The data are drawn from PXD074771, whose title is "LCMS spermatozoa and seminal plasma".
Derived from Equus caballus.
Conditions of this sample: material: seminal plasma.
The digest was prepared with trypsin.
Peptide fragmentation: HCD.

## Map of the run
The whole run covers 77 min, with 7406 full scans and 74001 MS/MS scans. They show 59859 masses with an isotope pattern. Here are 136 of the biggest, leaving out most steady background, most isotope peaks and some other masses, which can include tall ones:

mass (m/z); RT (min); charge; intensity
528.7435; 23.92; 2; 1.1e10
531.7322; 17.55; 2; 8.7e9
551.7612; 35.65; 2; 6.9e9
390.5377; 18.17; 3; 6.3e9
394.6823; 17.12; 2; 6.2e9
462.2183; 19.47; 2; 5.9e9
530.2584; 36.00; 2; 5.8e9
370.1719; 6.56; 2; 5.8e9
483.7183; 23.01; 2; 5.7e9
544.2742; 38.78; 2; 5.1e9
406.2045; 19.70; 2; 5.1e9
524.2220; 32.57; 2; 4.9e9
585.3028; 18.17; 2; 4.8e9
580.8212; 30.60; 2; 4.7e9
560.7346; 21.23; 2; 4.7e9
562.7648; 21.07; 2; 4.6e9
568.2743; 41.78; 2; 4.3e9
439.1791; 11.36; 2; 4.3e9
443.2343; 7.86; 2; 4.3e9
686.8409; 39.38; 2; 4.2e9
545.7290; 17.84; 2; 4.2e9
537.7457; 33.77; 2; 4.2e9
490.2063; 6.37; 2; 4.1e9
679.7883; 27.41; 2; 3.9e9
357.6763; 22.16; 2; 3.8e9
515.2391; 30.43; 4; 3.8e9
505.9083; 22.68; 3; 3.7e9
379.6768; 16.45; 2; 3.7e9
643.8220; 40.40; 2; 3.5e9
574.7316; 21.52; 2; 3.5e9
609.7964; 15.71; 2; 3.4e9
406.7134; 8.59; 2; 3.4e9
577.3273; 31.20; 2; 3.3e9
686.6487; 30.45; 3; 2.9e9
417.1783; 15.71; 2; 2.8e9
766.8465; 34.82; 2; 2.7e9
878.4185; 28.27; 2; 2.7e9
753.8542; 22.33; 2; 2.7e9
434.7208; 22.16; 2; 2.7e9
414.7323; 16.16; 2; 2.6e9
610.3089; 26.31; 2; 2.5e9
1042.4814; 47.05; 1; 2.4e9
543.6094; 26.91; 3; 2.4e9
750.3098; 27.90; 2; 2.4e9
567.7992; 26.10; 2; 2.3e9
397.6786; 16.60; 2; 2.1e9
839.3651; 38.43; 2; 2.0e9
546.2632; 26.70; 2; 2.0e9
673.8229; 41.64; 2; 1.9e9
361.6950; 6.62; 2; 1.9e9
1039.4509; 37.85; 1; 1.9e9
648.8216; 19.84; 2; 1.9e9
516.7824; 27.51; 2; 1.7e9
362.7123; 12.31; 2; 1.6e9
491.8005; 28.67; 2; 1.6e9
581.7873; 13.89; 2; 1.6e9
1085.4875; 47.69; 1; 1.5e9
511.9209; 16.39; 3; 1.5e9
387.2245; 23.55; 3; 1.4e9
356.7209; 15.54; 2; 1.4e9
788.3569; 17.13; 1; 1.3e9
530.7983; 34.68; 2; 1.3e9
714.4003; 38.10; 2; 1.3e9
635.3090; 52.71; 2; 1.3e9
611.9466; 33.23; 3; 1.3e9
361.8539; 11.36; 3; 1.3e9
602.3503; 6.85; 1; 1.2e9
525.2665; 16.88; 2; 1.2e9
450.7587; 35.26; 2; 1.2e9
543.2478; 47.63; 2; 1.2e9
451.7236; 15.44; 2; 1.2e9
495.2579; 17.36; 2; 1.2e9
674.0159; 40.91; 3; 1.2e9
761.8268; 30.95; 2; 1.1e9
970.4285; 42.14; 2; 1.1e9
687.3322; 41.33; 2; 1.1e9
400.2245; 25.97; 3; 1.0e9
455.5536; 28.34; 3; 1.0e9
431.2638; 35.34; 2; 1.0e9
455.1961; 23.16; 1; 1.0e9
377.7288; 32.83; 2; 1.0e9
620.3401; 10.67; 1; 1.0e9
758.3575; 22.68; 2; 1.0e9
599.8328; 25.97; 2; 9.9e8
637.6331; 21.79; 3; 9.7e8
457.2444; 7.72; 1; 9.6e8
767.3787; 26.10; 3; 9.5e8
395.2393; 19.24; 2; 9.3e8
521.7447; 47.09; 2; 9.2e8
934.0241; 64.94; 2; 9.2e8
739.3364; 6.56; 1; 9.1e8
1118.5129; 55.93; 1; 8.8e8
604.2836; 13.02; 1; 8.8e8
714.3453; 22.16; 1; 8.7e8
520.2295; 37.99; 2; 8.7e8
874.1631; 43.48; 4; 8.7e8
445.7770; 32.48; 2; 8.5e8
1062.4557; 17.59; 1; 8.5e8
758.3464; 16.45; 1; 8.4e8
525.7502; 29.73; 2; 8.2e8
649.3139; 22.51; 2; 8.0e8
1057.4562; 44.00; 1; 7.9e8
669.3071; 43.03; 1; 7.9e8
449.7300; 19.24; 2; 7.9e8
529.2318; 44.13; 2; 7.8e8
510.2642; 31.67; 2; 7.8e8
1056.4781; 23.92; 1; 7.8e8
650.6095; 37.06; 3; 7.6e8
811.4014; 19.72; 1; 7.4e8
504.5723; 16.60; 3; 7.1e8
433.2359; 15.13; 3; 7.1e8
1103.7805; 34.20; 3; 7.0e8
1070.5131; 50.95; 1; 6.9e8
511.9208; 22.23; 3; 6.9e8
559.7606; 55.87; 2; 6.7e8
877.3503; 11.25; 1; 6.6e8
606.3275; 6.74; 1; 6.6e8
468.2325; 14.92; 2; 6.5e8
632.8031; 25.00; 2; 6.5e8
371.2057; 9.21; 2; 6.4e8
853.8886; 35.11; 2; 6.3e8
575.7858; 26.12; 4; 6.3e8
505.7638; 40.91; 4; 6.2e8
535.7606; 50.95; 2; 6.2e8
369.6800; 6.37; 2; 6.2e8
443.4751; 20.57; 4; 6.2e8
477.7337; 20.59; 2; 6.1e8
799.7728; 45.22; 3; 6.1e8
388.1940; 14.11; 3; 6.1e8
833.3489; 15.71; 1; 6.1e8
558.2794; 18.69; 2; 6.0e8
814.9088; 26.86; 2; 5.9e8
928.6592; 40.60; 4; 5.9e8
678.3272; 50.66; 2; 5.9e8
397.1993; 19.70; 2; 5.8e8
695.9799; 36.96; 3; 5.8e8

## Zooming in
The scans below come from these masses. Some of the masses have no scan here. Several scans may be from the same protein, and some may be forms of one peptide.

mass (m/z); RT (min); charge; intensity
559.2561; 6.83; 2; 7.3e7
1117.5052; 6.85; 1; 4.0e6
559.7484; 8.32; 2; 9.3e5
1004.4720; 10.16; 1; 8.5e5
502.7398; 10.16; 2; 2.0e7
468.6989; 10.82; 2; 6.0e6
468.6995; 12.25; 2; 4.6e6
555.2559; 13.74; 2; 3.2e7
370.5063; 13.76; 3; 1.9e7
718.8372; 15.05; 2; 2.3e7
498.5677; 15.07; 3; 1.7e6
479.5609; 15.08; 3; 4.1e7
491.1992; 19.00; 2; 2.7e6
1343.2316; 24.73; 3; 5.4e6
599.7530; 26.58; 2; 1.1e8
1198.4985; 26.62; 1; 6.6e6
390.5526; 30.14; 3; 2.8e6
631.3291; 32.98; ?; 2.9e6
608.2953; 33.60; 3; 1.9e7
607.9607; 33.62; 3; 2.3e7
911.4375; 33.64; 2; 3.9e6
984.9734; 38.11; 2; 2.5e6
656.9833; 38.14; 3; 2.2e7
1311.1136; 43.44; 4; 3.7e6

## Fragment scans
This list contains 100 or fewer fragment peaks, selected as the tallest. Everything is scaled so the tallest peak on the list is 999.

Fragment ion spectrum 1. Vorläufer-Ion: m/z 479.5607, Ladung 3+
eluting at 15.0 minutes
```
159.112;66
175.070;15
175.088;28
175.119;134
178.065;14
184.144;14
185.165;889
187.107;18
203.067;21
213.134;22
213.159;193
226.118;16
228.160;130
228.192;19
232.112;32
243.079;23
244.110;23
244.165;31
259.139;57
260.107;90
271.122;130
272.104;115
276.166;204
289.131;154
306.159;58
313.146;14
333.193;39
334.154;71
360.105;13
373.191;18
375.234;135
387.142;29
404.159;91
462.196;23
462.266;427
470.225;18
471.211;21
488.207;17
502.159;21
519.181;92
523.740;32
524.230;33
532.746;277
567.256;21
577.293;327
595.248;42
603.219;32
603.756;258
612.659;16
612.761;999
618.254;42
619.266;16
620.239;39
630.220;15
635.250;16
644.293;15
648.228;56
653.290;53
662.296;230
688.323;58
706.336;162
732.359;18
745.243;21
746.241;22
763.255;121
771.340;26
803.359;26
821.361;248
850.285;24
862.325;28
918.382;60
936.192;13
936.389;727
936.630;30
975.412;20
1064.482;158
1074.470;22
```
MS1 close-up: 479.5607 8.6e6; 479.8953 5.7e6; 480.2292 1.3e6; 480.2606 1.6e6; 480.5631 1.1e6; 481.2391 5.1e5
Possible sequences: {"LVC(cam)KDDEDSVTR": "99%"}
Source protein: Beta-defensin (A0A3Q2H9R4)
Peak identities: y10 2+ at 612.761 | a2 at 185.165 | y8 at 936.389 | y4 at 462.266 | y5 at 577.293 | y9 2+ at 532.746 | y10-H2O 2+ at 603.756 | y7 at 821.361 | y11 2+ at 662.296 | y2 at 276.166 | b2 at 213.159 | y6 at 706.336 | y9 at 1064.482 | internal C(cam)K at 289.131 | y3 at 375.234 | y1 at 175.119 | internal C(cam)KD at 404.159 | internal VC(cam) at 260.107 | internal SV-CO at 159.112 | y8-H2O at 918.382 | y6-H2O at 688.323 | y2-NH3 at 259.139 | y11-H2O 2+ at 653.290 | y9-NH3 2+ at 524.230 | internal VC(cam)-CO at 232.112 | y9-H2O 2+ at 523.740 | y7-H2O at 803.359 | internal DS at 203.067 | b8 at 975.412 | b3 at 373.191 | internal SV at 187.107 | b8 2+ at 488.207 | internal DS-CO at 175.070 | internal DDE at 360.105

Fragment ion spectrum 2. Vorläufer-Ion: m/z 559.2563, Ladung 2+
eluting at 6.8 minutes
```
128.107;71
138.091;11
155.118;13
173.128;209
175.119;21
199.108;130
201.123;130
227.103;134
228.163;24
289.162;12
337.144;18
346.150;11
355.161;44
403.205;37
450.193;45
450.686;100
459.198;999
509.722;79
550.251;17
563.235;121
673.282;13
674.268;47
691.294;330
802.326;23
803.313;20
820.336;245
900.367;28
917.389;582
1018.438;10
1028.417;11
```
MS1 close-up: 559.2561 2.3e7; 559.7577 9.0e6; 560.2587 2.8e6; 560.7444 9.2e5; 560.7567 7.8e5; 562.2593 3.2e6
Possible sequences: {"VTPEQC(cam)NNR": "99%"}
Source protein: Trefoil factor 3 (TFF3, F7DVQ8)
Peak identities: y7 2+ at 459.198 | y7 at 917.389 | y5 at 691.294 | y6 at 820.336 | a2 at 173.128 | internal PE at 227.103 | b2 at 201.123 | internal TP at 199.108 | y4 at 563.235 | y7-NH3 2+ at 450.686 | y8 2+ at 509.722 | y5-NH3 at 674.268 | y7-H2O 2+ at 450.193 | internal PEQ at 355.161 | y3 at 403.205 | y7-NH3 at 900.367 | y6-H2O at 802.326 | y1 at 175.119 | y6-NH3 at 803.313 | precursor-H2O 2+ at 550.251 | y2 at 289.162 | y5 2+ at 346.150 | y8 at 1018.438

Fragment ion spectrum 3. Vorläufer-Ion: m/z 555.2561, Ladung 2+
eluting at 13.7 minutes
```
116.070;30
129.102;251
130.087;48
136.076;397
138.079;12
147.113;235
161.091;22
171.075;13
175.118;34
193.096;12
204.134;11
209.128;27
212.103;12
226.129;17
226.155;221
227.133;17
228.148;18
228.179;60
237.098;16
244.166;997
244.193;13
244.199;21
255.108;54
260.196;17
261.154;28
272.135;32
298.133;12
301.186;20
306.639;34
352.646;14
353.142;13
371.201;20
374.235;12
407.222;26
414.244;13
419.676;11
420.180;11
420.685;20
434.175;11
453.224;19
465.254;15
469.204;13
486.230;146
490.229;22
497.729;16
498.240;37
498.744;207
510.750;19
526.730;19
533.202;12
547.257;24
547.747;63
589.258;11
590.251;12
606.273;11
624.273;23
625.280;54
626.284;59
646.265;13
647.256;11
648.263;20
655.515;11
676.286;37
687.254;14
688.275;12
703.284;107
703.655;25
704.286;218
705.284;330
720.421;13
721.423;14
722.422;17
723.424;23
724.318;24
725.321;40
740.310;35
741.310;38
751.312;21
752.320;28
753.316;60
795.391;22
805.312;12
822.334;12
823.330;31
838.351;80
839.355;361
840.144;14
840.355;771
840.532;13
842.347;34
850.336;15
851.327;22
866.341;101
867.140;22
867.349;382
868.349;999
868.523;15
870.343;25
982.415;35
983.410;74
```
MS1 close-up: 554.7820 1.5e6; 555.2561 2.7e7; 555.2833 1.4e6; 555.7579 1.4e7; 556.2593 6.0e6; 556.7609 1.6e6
Possible sequences: {"DRVDC(cam)GYPK": "99%"}
Source protein: Trefoil factor 3 (TFF3, F7DVQ8)
Peak identities: y2 at 244.166 | Imm-Y at 136.076 | y1-H2O at 129.102 | y1 at 147.113 | y2-H2O at 226.155 | b4 at 486.230 | b6 at 703.284 | b7 at 866.341 | a7 at 838.351 | b2-NH3 at 255.108 | y1-NH3 at 130.087 | b2 at 272.135 | y3 at 407.222 | y5 at 624.273 | b3 at 371.201 | b5 at 646.265 | b4-NH3 at 469.204

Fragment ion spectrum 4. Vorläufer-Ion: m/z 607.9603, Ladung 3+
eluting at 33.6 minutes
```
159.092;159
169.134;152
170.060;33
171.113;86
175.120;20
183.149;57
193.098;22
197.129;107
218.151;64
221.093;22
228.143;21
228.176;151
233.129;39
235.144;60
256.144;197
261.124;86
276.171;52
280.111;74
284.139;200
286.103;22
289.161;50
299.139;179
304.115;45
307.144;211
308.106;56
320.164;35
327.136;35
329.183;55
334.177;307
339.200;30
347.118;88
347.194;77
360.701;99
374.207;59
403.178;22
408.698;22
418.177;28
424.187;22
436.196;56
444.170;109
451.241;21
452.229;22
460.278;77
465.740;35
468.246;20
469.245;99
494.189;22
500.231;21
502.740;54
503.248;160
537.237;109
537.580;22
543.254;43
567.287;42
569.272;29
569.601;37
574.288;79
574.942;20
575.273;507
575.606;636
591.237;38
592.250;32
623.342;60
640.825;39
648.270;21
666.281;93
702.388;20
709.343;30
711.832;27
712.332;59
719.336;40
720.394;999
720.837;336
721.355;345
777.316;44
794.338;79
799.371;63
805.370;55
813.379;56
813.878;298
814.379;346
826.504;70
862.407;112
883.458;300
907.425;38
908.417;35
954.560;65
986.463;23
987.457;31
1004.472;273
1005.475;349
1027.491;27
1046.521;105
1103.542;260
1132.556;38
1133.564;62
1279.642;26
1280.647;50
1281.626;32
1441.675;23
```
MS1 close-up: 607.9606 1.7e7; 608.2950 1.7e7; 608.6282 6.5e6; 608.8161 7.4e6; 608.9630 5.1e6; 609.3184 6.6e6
Possible sequences: {"VPWC(cam)FKPLQETEC(cam)K": "99%"}
Source protein: Trefoil factor 3 (TFF3, F7DVQ8)
Peak identities: y8 at 1004.472 | y2 at 307.144 | Imm-W at 159.092 | a2 at 169.134 | y4 at 537.237 | b2 at 197.129 | y5 at 666.281 | y6 at 794.338 | y12 2+ at 813.379 | y8 2+ at 502.740 | y6-NH3 at 777.316 | y9 at 1132.556 | y7 at 907.425 | y8-NH3 at 987.457 | y3-H2O at 418.177 | y11-NH3 2+ at 711.832 | y10 at 1279.642 | y8-H2O at 986.463 | y5-H2O at 648.270 | y13 3+ at 574.942

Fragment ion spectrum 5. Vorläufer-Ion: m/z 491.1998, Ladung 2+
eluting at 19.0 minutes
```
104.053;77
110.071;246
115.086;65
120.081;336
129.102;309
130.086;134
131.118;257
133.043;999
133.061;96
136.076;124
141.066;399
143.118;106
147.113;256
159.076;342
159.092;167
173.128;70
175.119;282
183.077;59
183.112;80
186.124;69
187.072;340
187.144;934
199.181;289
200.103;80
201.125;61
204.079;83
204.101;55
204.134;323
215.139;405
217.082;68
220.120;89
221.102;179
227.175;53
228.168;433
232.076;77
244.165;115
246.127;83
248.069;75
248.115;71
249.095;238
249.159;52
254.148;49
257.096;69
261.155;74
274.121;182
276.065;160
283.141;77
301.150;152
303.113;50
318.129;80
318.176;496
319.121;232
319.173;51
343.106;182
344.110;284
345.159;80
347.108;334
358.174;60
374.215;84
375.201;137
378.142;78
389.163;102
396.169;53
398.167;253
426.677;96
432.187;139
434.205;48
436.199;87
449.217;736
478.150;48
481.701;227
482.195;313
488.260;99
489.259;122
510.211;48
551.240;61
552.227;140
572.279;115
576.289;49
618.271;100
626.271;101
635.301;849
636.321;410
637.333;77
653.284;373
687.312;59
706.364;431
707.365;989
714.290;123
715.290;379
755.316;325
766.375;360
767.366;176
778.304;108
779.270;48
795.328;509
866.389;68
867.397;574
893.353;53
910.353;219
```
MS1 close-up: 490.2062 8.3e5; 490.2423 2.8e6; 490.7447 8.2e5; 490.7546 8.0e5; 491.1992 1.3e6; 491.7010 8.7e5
Possible sequences: {"ADC(cam)WMNGK": "99%"}
Source protein: Beta-defensin (A0A3Q2H9R4)
Peak identities: Imm-C(cam) at 133.043 | y5 at 635.301 | y4 at 449.217 | y6 at 795.328 | y3 at 318.176 | a2 at 159.076 | b2 at 187.072 | y2 at 204.134 | precursor-H2O 2+ at 482.195 | y1-H2O at 129.102 | y1 at 147.113 | y6 2+ at 398.167 | y7 at 910.353 | Imm-W at 159.092 | y3-NH3 at 301.150 | y4-NH3 at 432.187 | y1-NH3 at 130.086 | y6-NH3 at 778.304 | y5-NH3 at 618.271 | Imm-M at 104.053 | y2-H2O at 186.124 | internal MNG at 303.113

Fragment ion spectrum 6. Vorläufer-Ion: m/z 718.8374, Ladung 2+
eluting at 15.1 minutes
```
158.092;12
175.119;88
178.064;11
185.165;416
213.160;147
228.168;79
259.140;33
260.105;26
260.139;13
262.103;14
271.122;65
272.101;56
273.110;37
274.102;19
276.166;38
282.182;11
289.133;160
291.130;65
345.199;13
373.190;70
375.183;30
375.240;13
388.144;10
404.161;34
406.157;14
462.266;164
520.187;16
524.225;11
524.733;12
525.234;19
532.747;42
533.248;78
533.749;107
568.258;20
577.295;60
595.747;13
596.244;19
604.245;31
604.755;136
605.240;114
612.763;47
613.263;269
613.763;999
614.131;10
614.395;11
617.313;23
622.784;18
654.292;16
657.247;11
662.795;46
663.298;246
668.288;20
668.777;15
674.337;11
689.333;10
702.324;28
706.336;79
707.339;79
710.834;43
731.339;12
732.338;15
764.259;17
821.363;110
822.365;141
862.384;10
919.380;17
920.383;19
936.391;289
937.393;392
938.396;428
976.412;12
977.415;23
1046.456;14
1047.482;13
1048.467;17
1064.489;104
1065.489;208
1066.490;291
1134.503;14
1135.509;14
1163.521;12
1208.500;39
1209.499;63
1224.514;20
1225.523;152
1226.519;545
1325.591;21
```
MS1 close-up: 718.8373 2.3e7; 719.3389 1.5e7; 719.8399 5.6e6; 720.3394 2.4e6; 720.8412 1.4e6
The same neutral mass as scan 1, at another charge and at about the same time. The peaks in common include that scan's y4, y5, y6, y7, y8, y9, y9 2+ and y10 2+.
Possible sequences: {"LVC(cam)KDDEDSVTR": "99%"}
Source protein: Beta-defensin (A0A3Q2H9R4)
Peak identities: a2 at 185.165 | y8 at 936.391 | y4 at 462.266 | b2 at 213.160 | y7 at 821.363 | y9 at 1064.489 | y1 at 175.119 | y6 at 706.336 | b3 at 373.190 | y5 at 577.295 | y10 2+ at 612.763 | y9 2+ at 532.747 | y2 at 276.166 | internal C(cam)KD at 404.161 | y2-NH3 at 259.140 | y10-NH3 2+ at 604.245 | y10 at 1224.514 | a3 at 345.199 | b6 at 731.339 | y1-NH3 at 158.092

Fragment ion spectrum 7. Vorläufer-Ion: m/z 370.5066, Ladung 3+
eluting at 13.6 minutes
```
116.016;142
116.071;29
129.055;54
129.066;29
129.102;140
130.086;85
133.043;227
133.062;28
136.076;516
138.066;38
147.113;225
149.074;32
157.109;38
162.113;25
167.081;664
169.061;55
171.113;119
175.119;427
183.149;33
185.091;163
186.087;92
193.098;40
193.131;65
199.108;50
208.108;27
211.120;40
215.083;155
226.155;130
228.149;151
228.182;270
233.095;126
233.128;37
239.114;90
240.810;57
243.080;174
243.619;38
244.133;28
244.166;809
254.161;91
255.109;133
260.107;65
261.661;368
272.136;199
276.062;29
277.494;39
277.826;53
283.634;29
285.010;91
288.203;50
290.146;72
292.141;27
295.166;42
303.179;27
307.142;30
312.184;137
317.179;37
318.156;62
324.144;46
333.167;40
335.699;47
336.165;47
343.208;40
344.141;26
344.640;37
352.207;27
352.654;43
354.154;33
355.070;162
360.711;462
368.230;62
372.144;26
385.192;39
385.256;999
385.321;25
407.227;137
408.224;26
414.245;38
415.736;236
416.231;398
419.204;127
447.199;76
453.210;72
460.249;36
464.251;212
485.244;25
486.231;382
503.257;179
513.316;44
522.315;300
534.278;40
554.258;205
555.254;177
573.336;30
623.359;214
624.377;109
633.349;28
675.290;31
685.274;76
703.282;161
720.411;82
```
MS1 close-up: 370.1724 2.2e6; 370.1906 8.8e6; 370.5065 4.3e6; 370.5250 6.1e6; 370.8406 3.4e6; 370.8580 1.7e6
The same neutral mass as scan 3, in a different charge state and at about the same time. Shared peaks include that scan's b2, b4, b6, y1, y2 and y3.
Possible sequences: {"DRVDC(cam)GYPK": "99%"}
Source protein: Trefoil factor 3 (TFF3, F7DVQ8)
Peak identities: y2 at 244.166 | Imm-Y at 136.076 | b4 at 486.231 | Imm-C(cam) at 133.043 | y1 at 147.113 | y4 at 464.251 | b2 at 272.136 | precursor 2+ at 555.254 | b6 at 703.282 | y1-H2O at 129.102 | y3 at 407.227 | b2-NH3 at 255.109 | y2-H2O at 226.155 | y1-NH3 at 130.086 | b6-H2O at 685.274 | a3 at 343.208 | b4 2+ at 243.619 | a6 at 675.290

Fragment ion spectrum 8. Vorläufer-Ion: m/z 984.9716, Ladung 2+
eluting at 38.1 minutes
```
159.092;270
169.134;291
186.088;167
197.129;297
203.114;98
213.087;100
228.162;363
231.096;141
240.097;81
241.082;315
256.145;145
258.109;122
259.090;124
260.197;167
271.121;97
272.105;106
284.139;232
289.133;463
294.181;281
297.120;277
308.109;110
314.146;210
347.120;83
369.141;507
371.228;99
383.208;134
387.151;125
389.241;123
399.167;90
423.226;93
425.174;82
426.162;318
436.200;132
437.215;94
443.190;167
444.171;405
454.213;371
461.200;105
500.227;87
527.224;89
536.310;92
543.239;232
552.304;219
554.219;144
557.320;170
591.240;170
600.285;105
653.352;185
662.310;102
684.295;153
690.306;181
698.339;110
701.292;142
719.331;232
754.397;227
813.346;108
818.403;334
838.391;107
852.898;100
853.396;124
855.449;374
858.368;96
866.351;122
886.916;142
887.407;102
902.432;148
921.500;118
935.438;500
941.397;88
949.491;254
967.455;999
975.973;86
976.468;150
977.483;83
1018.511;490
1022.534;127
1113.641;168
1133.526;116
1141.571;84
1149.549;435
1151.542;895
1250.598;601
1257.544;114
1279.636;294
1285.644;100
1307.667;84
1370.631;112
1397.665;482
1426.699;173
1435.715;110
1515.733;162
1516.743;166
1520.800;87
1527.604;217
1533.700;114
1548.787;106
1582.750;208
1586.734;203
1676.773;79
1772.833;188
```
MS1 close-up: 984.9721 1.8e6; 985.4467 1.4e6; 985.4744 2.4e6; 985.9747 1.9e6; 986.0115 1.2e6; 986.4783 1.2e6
Relative to scan 4, the neutral mass is about 147.07 Da heavier. Recurring here: that scan's b2. Moved by the same mass: scan 4's y2 to 454.213 (y3 here), y5 to 813.346 (y6 here), y6 to 941.397 (y7 here), y8 to 1151.542 (y9 here), y9 to 1279.636 (y10 here).
Possible sequences: {"VPWC(cam)FKPLQETEC(cam)KF": "99%"}
Source protein: Trefoil factor 3 (TFF3, F7DVQ8)
Peak identities: y9 at 1151.542 | y14 2+ at 935.438 | y3 at 454.213 | b6 at 818.403 | b2 at 197.129 | y10 at 1279.636 | a2 at 169.134 | y2 at 294.181 | Imm-W at 159.092 | b4 at 543.239 | internal PWC(cam)FK at 719.331 | y12 at 1586.734 | b5 at 690.306 | y11 at 1426.699 | internal PWC(cam)F at 591.240 | b12 iso1 at 1516.743 | b12 at 1515.733 | precursor-NH3 2+ at 976.468 | b14 2+ at 902.432 | y13 2+ at 886.916 | b3 at 383.208 | y3-H2O at 436.200 | y9-H2O at 1133.526 | internal PLQETE at 698.339 | y6 at 813.346 | b13 2+ at 838.391 | a5 at 662.310 | b10 at 1285.644 | y7 at 941.397 | precursor-H2O 2+ at 975.973
Looks chimeric with: EEQGQFTMYTTTYELK (2+, m/z 984.95): y2 at 260.197 | b3 at 387.151 | y3 at 389.241 | b4 at 444.171 | y4 at 552.304 | y5 at 653.352 | y6 at 754.397 | y7 at 855.449 | y8 at 1018.511 | y9 at 1149.549 | y10 at 1250.598 | y11 at 1397.665 | y13 at 1582.750

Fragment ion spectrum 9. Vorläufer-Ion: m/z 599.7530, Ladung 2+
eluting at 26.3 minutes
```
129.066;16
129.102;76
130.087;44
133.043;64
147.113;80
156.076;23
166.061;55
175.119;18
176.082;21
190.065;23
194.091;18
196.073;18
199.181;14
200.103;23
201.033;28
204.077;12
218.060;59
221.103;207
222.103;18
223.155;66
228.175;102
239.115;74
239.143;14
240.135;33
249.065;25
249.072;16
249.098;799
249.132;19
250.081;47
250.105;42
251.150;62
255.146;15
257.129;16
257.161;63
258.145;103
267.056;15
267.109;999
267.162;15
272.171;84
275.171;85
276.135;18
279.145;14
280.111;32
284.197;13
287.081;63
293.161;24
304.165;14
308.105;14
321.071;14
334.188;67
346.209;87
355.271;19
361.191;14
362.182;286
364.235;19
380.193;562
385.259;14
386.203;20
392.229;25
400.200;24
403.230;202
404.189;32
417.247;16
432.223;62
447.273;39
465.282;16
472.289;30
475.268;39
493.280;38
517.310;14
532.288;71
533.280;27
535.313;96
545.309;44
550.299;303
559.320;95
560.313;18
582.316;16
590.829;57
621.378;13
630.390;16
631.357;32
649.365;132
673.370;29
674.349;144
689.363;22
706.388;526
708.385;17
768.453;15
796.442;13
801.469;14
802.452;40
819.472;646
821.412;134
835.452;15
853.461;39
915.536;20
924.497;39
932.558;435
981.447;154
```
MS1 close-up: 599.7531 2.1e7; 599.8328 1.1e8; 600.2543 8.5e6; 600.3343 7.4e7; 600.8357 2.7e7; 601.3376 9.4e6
Possible sequences: {"GC(cam)C(cam)FDSSIPR": "90%"}
Source protein: Trefoil factor 3 (TFF3, F7DVQ8)
Peak identities: y8 at 981.447 | y6 at 674.349 | y7 at 821.412 | y5 at 559.320 | y2 at 272.171 | Imm-C(cam) at 133.043 | b2 at 218.060 | y4 at 472.289 | a2 at 190.065 | y1 at 175.119 | y2-NH3 at 255.146 | y3 at 385.259
Looks chimeric with: EHIIGVFGAQK (2+, m/z 599.83): y1 at 147.113 | b2 at 267.109 | y2 at 275.171 | y3 at 346.209 | b3 at 380.193 | y4 at 403.230 | b4 at 493.280 | b5 at 550.299 | b6 at 649.365 | y7 at 706.388 | b7 at 796.442 | y8 at 819.472 | b8 at 853.461 | b9 at 924.497 | y9 at 932.558

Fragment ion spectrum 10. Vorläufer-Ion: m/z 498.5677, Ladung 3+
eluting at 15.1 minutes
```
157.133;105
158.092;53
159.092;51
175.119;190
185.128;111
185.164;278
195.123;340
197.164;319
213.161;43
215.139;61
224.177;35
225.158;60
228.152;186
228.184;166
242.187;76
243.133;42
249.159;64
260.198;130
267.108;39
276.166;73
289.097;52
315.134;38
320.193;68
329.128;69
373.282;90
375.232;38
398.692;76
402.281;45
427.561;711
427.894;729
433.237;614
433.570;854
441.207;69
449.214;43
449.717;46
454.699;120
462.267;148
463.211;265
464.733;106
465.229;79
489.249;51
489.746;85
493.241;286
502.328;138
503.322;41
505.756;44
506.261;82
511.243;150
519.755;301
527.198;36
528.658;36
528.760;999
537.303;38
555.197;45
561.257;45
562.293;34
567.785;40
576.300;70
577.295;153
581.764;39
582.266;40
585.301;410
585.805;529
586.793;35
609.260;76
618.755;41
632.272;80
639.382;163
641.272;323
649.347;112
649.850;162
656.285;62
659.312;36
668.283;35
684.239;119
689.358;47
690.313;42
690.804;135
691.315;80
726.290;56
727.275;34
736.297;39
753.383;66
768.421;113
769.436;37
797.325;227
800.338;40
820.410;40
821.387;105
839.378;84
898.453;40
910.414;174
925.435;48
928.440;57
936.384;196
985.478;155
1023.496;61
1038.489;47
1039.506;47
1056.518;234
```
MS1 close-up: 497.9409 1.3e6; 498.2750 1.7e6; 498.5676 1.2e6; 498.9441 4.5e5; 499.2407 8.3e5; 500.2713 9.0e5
Possible sequences: {"LVC(cam)K(cam)DDEDSVTR": "40%"}
Source protein: Beta-defensin (A0A3Q2H9R4), if the peptide is right
Peak identities: y10 2+ at 641.272 | a2 at 185.164 | y8 at 936.384 | y1 at 175.119 | y5 at 577.295 | y4 at 462.267 | y11 2+ at 690.804 | y10-H2O 2+ at 632.272 | y2 at 276.166 | y1-NH3 at 158.092 | y9 2+ at 561.257 | b2 at 213.161 | y3 at 375.232

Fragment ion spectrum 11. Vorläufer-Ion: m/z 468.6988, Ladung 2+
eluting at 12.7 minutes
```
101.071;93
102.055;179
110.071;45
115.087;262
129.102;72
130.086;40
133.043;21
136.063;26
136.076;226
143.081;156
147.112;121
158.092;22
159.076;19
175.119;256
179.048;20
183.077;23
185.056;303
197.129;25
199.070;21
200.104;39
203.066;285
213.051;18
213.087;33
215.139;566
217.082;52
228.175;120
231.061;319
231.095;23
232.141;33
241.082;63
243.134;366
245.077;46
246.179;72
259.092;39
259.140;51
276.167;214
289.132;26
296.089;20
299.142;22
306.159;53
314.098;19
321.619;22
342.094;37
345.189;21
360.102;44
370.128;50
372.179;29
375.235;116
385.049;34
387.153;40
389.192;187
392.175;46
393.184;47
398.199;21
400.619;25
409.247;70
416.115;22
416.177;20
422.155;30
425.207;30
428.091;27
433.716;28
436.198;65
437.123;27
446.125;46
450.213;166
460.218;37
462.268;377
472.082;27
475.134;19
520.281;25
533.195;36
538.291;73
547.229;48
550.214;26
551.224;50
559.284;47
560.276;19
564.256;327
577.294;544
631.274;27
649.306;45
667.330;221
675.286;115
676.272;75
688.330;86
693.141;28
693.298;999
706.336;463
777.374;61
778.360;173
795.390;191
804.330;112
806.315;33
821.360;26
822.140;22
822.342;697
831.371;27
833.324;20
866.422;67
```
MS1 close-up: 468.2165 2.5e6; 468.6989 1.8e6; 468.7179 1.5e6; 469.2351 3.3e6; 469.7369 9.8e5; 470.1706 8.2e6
Relative to scan 6, the neutral mass is about 500.28 Da lighter. Shared peaks include scan 6's y1, y2, y4, y5, y6 and y7. Moved by the same mass: scan 6's b6 to 231.061 (b2 here).
Possible sequences: {"DDEDSVTR": "99%"}
Source protein: Beta-defensin (A0A3Q2H9R4)
Peak identities: y5 at 577.294 | y6 at 706.336 | y4 at 462.268 | b2 at 231.061 | a2 at 203.066 | y1 at 175.119 | y2 at 276.167 | Imm-E at 102.055 | y3 at 375.235 | y7-NH3 at 804.330 | y6-H2O at 688.330 | y2-NH3 at 259.140 | y5-H2O at 559.284 | b3 at 360.102 | b3-H2O at 342.094 | y7 at 821.360 | y1-NH3 at 158.092 | b4 at 475.134 | b2-H2O at 213.051
Looks chimeric with: AAQEEYVK (2+, m/z 469.23): b2 at 143.081 | y1 at 147.112 | y2 at 246.179 | y3 at 409.247 | y4 at 538.291 | y5 at 667.330 | y6 at 795.390 | y7 at 866.422

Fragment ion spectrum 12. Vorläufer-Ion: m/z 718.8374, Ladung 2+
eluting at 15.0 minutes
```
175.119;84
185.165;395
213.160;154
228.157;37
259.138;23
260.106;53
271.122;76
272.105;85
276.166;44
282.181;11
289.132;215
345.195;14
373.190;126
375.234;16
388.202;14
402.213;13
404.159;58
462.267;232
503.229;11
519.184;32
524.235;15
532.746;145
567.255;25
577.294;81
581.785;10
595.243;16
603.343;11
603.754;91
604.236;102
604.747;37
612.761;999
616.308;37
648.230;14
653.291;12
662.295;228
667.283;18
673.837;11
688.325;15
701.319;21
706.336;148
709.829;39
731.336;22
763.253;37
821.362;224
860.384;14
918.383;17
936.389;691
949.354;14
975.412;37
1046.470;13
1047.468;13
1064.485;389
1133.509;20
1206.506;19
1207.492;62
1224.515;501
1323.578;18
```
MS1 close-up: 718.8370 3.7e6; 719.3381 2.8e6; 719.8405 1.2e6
The same precursor as scan 6 and at about the same time. Recurring here: scan 6's y5, y6, y7, y8, y9, y9 2+, y10 and y10 2+.
Possible sequences: {"LVC(cam)KDDEDSVTR": "99%"}
Source protein: Beta-defensin (A0A3Q2H9R4)
Peak identities: y10 2+ at 612.761 | y8 at 936.389 | y10 at 1224.515 | a2 at 185.165 | y9 at 1064.485 | y4 at 462.267 | y11 2+ at 662.295 | y7 at 821.362 | internal C(cam)K at 289.132 | b2 at 213.160 | y6 at 706.336 | y9 2+ at 532.746 | b3 at 373.190 | y10-H2O 2+ at 603.754 | y1 at 175.119 | y5 at 577.294 | y10-NH3 at 1207.492 | internal C(cam)KD at 404.159 | internal VC(cam) at 260.106 | y2 at 276.166 | precursor-H2O 2+ at 709.829 | b8 at 975.412 | b5 at 616.308 | internal C(cam)KDD at 519.184 | y2-NH3 at 259.138 | b6 at 731.336 | y10-H2O at 1206.506 | y11 at 1323.578 | y8-H2O at 918.383 | y3 at 375.234 | y6-H2O at 688.325 | y9-NH3 2+ at 524.235 | a3 at 345.195 | b7 at 860.384 | internal VC(cam)K at 388.202 | y9-H2O iso1 at 1047.468 | y9-H2O at 1046.470 | y11-H2O 2+ at 653.291 | internal VC(cam)KD at 503.229

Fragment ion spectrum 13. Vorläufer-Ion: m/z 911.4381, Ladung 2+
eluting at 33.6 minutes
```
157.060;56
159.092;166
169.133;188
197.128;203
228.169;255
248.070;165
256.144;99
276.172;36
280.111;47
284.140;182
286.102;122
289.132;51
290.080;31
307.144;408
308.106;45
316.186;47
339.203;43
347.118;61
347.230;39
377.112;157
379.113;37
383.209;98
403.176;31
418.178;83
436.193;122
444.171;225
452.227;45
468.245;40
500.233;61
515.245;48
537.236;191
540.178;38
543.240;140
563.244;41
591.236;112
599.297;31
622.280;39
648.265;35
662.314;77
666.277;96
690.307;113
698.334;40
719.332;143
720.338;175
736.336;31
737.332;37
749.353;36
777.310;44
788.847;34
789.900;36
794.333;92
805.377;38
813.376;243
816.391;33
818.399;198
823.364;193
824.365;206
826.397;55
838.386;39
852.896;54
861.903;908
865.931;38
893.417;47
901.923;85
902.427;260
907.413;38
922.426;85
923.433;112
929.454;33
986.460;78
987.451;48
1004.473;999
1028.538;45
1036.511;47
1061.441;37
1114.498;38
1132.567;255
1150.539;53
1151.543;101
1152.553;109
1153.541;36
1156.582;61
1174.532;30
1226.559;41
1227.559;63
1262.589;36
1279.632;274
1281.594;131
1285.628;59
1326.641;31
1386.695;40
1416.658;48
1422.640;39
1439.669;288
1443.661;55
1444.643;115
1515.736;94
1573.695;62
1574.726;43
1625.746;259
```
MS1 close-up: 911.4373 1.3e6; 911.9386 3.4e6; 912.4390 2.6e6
The same neutral mass as scan 4, in a different charge state and at about the same time. Recurring here: scan 4's y4, y5, y6, y7, y8, y9, y10 and y12 2+.
Possible sequences: {"VPWC(cam)FKPLQETEC(cam)K": "99%"}
Source protein: Trefoil factor 3 (TFF3, F7DVQ8)
Peak identities: y8 at 1004.473 | y13 2+ at 861.903 | y2 at 307.144 | y11 at 1439.669 | y10 at 1279.632 | precursor-H2O 2+ at 902.427 | y12 at 1625.746 | y9 at 1132.567 | y12 2+ at 813.376 | internal PWC(cam) at 444.171 | b2 at 197.128 | b6 at 818.399 | y4 at 537.236 | a2 at 169.133 | internal PW at 284.140 | y11 2+ at 720.338 | Imm-W at 159.092 | internal PWC(cam)FK at 719.332 | b4 at 543.240 | b5 at 690.307 | internal PWC(cam)F at 591.236 | internal PW-CO at 256.144 | b3 at 383.209 | y5 at 666.277 | b12 at 1515.736 | y6 at 794.333 | y3-H2O at 418.178 | y8-H2O at 986.460 | a5 at 662.314 | internal WC(cam) at 347.118 | b10 at 1285.628 | y13-H2O 2+ at 852.896 | y2-H2O at 289.132 | a4 at 515.245 | y8-NH3 at 987.451 | internal C(cam)F-CO at 280.111 | internal C(cam)F at 308.106 | b8 at 1028.538 | y6-NH3 at 777.310 | internal PLQ at 339.203 | internal PLQE at 468.245 | b11 at 1386.695 | internal PLQETE at 698.334 | y11-NH3 at 1422.640 | internal WC(cam)FK at 622.280 | b13 2+ at 838.386 | y7 at 907.413 | internal FK at 276.172 | y5-H2O at 648.265 | internal PWC(cam)FKP at 816.391 | internal EC(cam) at 290.080

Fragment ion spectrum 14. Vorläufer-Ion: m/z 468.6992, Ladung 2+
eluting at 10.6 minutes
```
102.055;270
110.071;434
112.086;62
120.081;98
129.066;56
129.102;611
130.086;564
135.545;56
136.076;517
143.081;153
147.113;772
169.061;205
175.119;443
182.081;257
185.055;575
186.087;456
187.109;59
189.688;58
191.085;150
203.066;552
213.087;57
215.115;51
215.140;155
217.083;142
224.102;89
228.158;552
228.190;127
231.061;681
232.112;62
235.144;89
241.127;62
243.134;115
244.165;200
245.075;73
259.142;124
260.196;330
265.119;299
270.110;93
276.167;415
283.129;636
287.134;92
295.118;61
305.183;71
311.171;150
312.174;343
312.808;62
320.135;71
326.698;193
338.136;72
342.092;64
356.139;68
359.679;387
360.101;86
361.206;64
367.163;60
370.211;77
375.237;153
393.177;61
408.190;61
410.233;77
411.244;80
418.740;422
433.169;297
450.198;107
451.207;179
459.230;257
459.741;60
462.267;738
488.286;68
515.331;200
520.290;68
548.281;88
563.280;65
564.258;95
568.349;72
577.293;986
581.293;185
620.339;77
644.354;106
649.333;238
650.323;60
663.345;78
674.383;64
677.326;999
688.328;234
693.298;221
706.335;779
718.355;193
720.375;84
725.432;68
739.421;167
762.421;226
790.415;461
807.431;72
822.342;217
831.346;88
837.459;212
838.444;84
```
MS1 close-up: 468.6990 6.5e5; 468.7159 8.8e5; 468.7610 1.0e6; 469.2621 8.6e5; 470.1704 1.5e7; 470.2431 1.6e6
The same precursor as scan 11, but 2 min earlier. The peaks in common include scan 11's b2, b3, y1, y2, y3, y4, y5 and y6.
Possible sequences: {"DDEDSVTR": "99%"}
Source protein: Beta-defensin (A0A3Q2H9R4)
Peak identities: y5 at 577.293 | y6 at 706.335 | y4 at 462.267 | b2 at 231.061 | a2 at 203.066 | y1 at 175.119 | y2 at 276.167 | Imm-E at 102.055 | y6-H2O at 688.328 | y3 at 375.237 | y2-NH3 at 259.142 | b3 at 360.101 | b3-H2O at 342.092 | Imm-R-NH3 at 112.086

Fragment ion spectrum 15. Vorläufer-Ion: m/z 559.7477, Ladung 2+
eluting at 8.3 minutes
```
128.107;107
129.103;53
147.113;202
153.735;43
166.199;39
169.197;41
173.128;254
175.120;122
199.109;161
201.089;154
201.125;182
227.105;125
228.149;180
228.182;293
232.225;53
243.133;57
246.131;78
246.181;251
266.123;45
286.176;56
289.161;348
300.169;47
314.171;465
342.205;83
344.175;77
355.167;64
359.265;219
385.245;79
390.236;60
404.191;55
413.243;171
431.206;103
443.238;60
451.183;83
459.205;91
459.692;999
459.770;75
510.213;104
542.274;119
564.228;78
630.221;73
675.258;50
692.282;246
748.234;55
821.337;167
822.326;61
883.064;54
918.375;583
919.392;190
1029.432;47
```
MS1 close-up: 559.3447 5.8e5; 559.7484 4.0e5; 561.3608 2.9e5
Against scan 2, this peptide measures about 0.98 Da heavier. Shared peaks include scan 2's b2, y1 and y2. Shifted by that mass: that scan's y3 to 404.191, y4 to 564.228, y5 to 692.282, y6 to 821.337, y7 to 918.375.
Possible sequences: {"VTPEQC(cam)N(deam)NR": "85%", "VTPEQC(cam)NN(deam)R": "10%"}
Too few site-determining ions to place the modification firmly.
Source protein: Trefoil factor 3 (TFF3, F7DVQ8)
Peak identities (best match): y7 2+ at 459.692 | y7 at 918.375 | y2 at 289.161 | a2 at 173.128 | y5 at 692.282 | b2 at 201.125 | y6 at 821.337 | internal TP at 199.109 | internal PE at 227.105 | y1 at 175.120 | y8 2+ at 510.213 | y7-NH3 2+ at 451.183 | y4 at 564.228 | internal PEQC(cam)N(deam) at 630.221 | y3 at 404.191 | y5-NH3 at 675.258

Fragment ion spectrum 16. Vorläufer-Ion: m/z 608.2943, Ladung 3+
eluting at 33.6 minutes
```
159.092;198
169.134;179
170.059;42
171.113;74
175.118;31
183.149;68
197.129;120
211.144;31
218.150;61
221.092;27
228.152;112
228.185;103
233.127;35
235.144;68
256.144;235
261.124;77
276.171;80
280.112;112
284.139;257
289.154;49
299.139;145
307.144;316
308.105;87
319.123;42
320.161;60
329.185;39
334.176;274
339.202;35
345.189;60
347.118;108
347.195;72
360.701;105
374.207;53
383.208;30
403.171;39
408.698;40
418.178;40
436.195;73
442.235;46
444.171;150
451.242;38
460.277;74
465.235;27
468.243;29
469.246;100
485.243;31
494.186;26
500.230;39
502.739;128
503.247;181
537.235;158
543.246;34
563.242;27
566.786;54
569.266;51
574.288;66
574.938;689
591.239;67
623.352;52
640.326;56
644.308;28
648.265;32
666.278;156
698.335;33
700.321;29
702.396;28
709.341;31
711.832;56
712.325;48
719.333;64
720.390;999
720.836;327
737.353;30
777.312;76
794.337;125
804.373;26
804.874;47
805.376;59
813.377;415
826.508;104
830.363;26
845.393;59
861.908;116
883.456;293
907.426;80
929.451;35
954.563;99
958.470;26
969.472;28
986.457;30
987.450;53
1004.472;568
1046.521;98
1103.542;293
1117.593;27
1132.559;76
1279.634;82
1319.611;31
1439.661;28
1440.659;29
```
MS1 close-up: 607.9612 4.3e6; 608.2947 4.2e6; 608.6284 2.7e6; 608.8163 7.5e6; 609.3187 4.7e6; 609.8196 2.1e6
Possible sequences: {"VPWC(cam)FKPLQETEC(cam)K picked at isotope +1": "99%"}
Source protein: Trefoil factor 3 (TFF3, F7DVQ8)
Peak identities: y13 3+ at 574.938 | y8 at 1004.472 | y12 2+ at 813.377 | y2 at 307.144 | Imm-W at 159.092 | a2 at 169.134 | y4 at 537.235 | y5 at 666.278 | internal PWC(cam) at 444.171 | y8 2+ at 502.739 | y6 at 794.337 | b2 at 197.129 | y13 2+ at 861.908 | y10 at 1279.634 | y7 at 907.426 | y6-NH3 at 777.312 | y9 at 1132.559 | internal PWC(cam)F at 591.239 | internal PWC(cam)FK at 719.333 | y12-NH3 2+ iso1 at 805.376 | y11-NH3 2+ at 711.832 | y10 2+ at 640.326 | y9 2+ at 566.786 | y8-NH3 at 987.450 | y12-NH3 2+ at 804.874 | y3-H2O at 418.178 | internal PLQ at 339.202 | b4 at 543.246 | internal PLQETE at 698.335 | y5-H2O at 648.265 | b3 at 383.208 | y8-H2O at 986.457 | internal PLQE at 468.243 | y11 iso1 at 1440.659 | y11 at 1439.661 | internal WC(cam)F at 494.186 | y12-H2O 2+ at 804.373

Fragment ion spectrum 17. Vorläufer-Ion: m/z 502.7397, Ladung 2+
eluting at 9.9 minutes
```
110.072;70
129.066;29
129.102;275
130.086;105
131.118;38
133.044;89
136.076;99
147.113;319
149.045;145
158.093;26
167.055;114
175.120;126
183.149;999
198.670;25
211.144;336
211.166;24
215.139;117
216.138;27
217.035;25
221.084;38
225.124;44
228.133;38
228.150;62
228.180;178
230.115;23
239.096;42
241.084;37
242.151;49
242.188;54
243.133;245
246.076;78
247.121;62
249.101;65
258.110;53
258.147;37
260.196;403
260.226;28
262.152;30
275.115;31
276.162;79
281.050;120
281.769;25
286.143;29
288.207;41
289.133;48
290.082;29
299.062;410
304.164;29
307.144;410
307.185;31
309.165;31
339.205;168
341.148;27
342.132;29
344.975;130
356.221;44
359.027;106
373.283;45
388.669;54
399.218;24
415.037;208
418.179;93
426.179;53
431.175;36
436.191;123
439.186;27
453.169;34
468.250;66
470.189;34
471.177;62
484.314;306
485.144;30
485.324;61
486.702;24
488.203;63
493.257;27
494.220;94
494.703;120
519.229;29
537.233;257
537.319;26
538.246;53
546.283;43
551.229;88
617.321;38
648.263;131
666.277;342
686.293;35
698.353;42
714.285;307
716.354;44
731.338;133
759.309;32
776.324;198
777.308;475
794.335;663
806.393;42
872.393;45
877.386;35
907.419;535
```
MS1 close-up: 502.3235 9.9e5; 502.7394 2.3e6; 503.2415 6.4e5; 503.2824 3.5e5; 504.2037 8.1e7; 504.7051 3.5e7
Compared with scan 4, the neutral mass is about 817.39 Da lighter. Recurring here: that scan's y2, y4, y5, y6 and y7.
Possible sequences: {"PLQETEC(cam)K": "99%"}
Source protein: Trefoil factor 3 (TFF3, F7DVQ8)
Peak identities: a2 at 183.149 | y6 at 794.335 | y7 at 907.419 | y6-NH3 at 777.308 | y2 at 307.144 | y5 at 666.277 | b2 at 211.144 | y1 at 147.113 | y1-H2O at 129.102 | y4 at 537.233 | y6-H2O at 776.324 | b3 at 339.205 | y5-H2O at 648.263 | y3 at 436.191 | y1-NH3 at 130.086 | y3-H2O at 418.179 | Imm-C(cam) at 133.044 | b4 at 468.250 | y6-H2O 2+ at 388.669 | internal QE at 258.110 | internal LQ at 242.151 | y2-H2O at 289.133 | y4-H2O at 519.229 | internal EC(cam) at 290.082 | internal QE-CO at 230.115

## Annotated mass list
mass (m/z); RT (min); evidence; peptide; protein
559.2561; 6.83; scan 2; VTPEQC(cam)NNR; TFF3
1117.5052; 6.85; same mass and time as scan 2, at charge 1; VTPEQC(cam)NNR; TFF3
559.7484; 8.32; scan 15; VTPEQC(cam)N(deam)NR (site uncertain); TFF3
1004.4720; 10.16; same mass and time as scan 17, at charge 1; PLQETEC(cam)K; TFF3
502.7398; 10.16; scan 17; PLQETEC(cam)K; TFF3
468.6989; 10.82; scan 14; DDEDSVTR; Beta-defensin (A0A3Q2H9R4)
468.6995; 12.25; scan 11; DDEDSVTR; Beta-defensin (A0A3Q2H9R4)
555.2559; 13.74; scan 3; DRVDC(cam)GYPK; TFF3
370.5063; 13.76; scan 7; DRVDC(cam)GYPK; TFF3
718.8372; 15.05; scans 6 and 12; LVC(cam)KDDEDSVTR; Beta-defensin (A0A3Q2H9R4)
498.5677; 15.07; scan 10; LVC(cam)K(cam)DDEDSVTR (only a guess); Beta-defensin (A0A3Q2H9R4), if the peptide is right
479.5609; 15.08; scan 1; LVC(cam)KDDEDSVTR; Beta-defensin (A0A3Q2H9R4)
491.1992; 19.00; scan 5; ADC(cam)WMNGK; Beta-defensin (A0A3Q2H9R4)
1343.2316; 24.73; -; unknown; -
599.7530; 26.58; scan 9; GC(cam)C(cam)FDSSIPR; TFF3
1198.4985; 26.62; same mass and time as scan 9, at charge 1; GC(cam)C(cam)FDSSIPR; TFF3
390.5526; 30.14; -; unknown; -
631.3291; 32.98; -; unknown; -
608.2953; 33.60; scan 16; VPWC(cam)FKPLQETEC(cam)K picked at isotope +1; TFF3
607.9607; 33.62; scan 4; VPWC(cam)FKPLQETEC(cam)K; TFF3
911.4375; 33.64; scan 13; VPWC(cam)FKPLQETEC(cam)K; TFF3
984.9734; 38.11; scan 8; VPWC(cam)FKPLQETEC(cam)KF; TFF3
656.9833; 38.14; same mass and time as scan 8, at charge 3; VPWC(cam)FKPLQETEC(cam)KF; TFF3
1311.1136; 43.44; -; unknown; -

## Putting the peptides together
- Scans 1, 5, 6, 11, 12 and 14: 3 peptides of Beta-defensin (A0A3Q2H9R4). These scans cover residues 39-46 and 49-60 of its 104 residues. Scan 10 may belong here too.
- Scans 2, 3, 4, 7, 8, 9, 13, 15, 16 and 17: 6 peptides of Trefoil factor 3 (TFF3, F7DVQ8). These scans cover residues 38-80 of its 80 residues.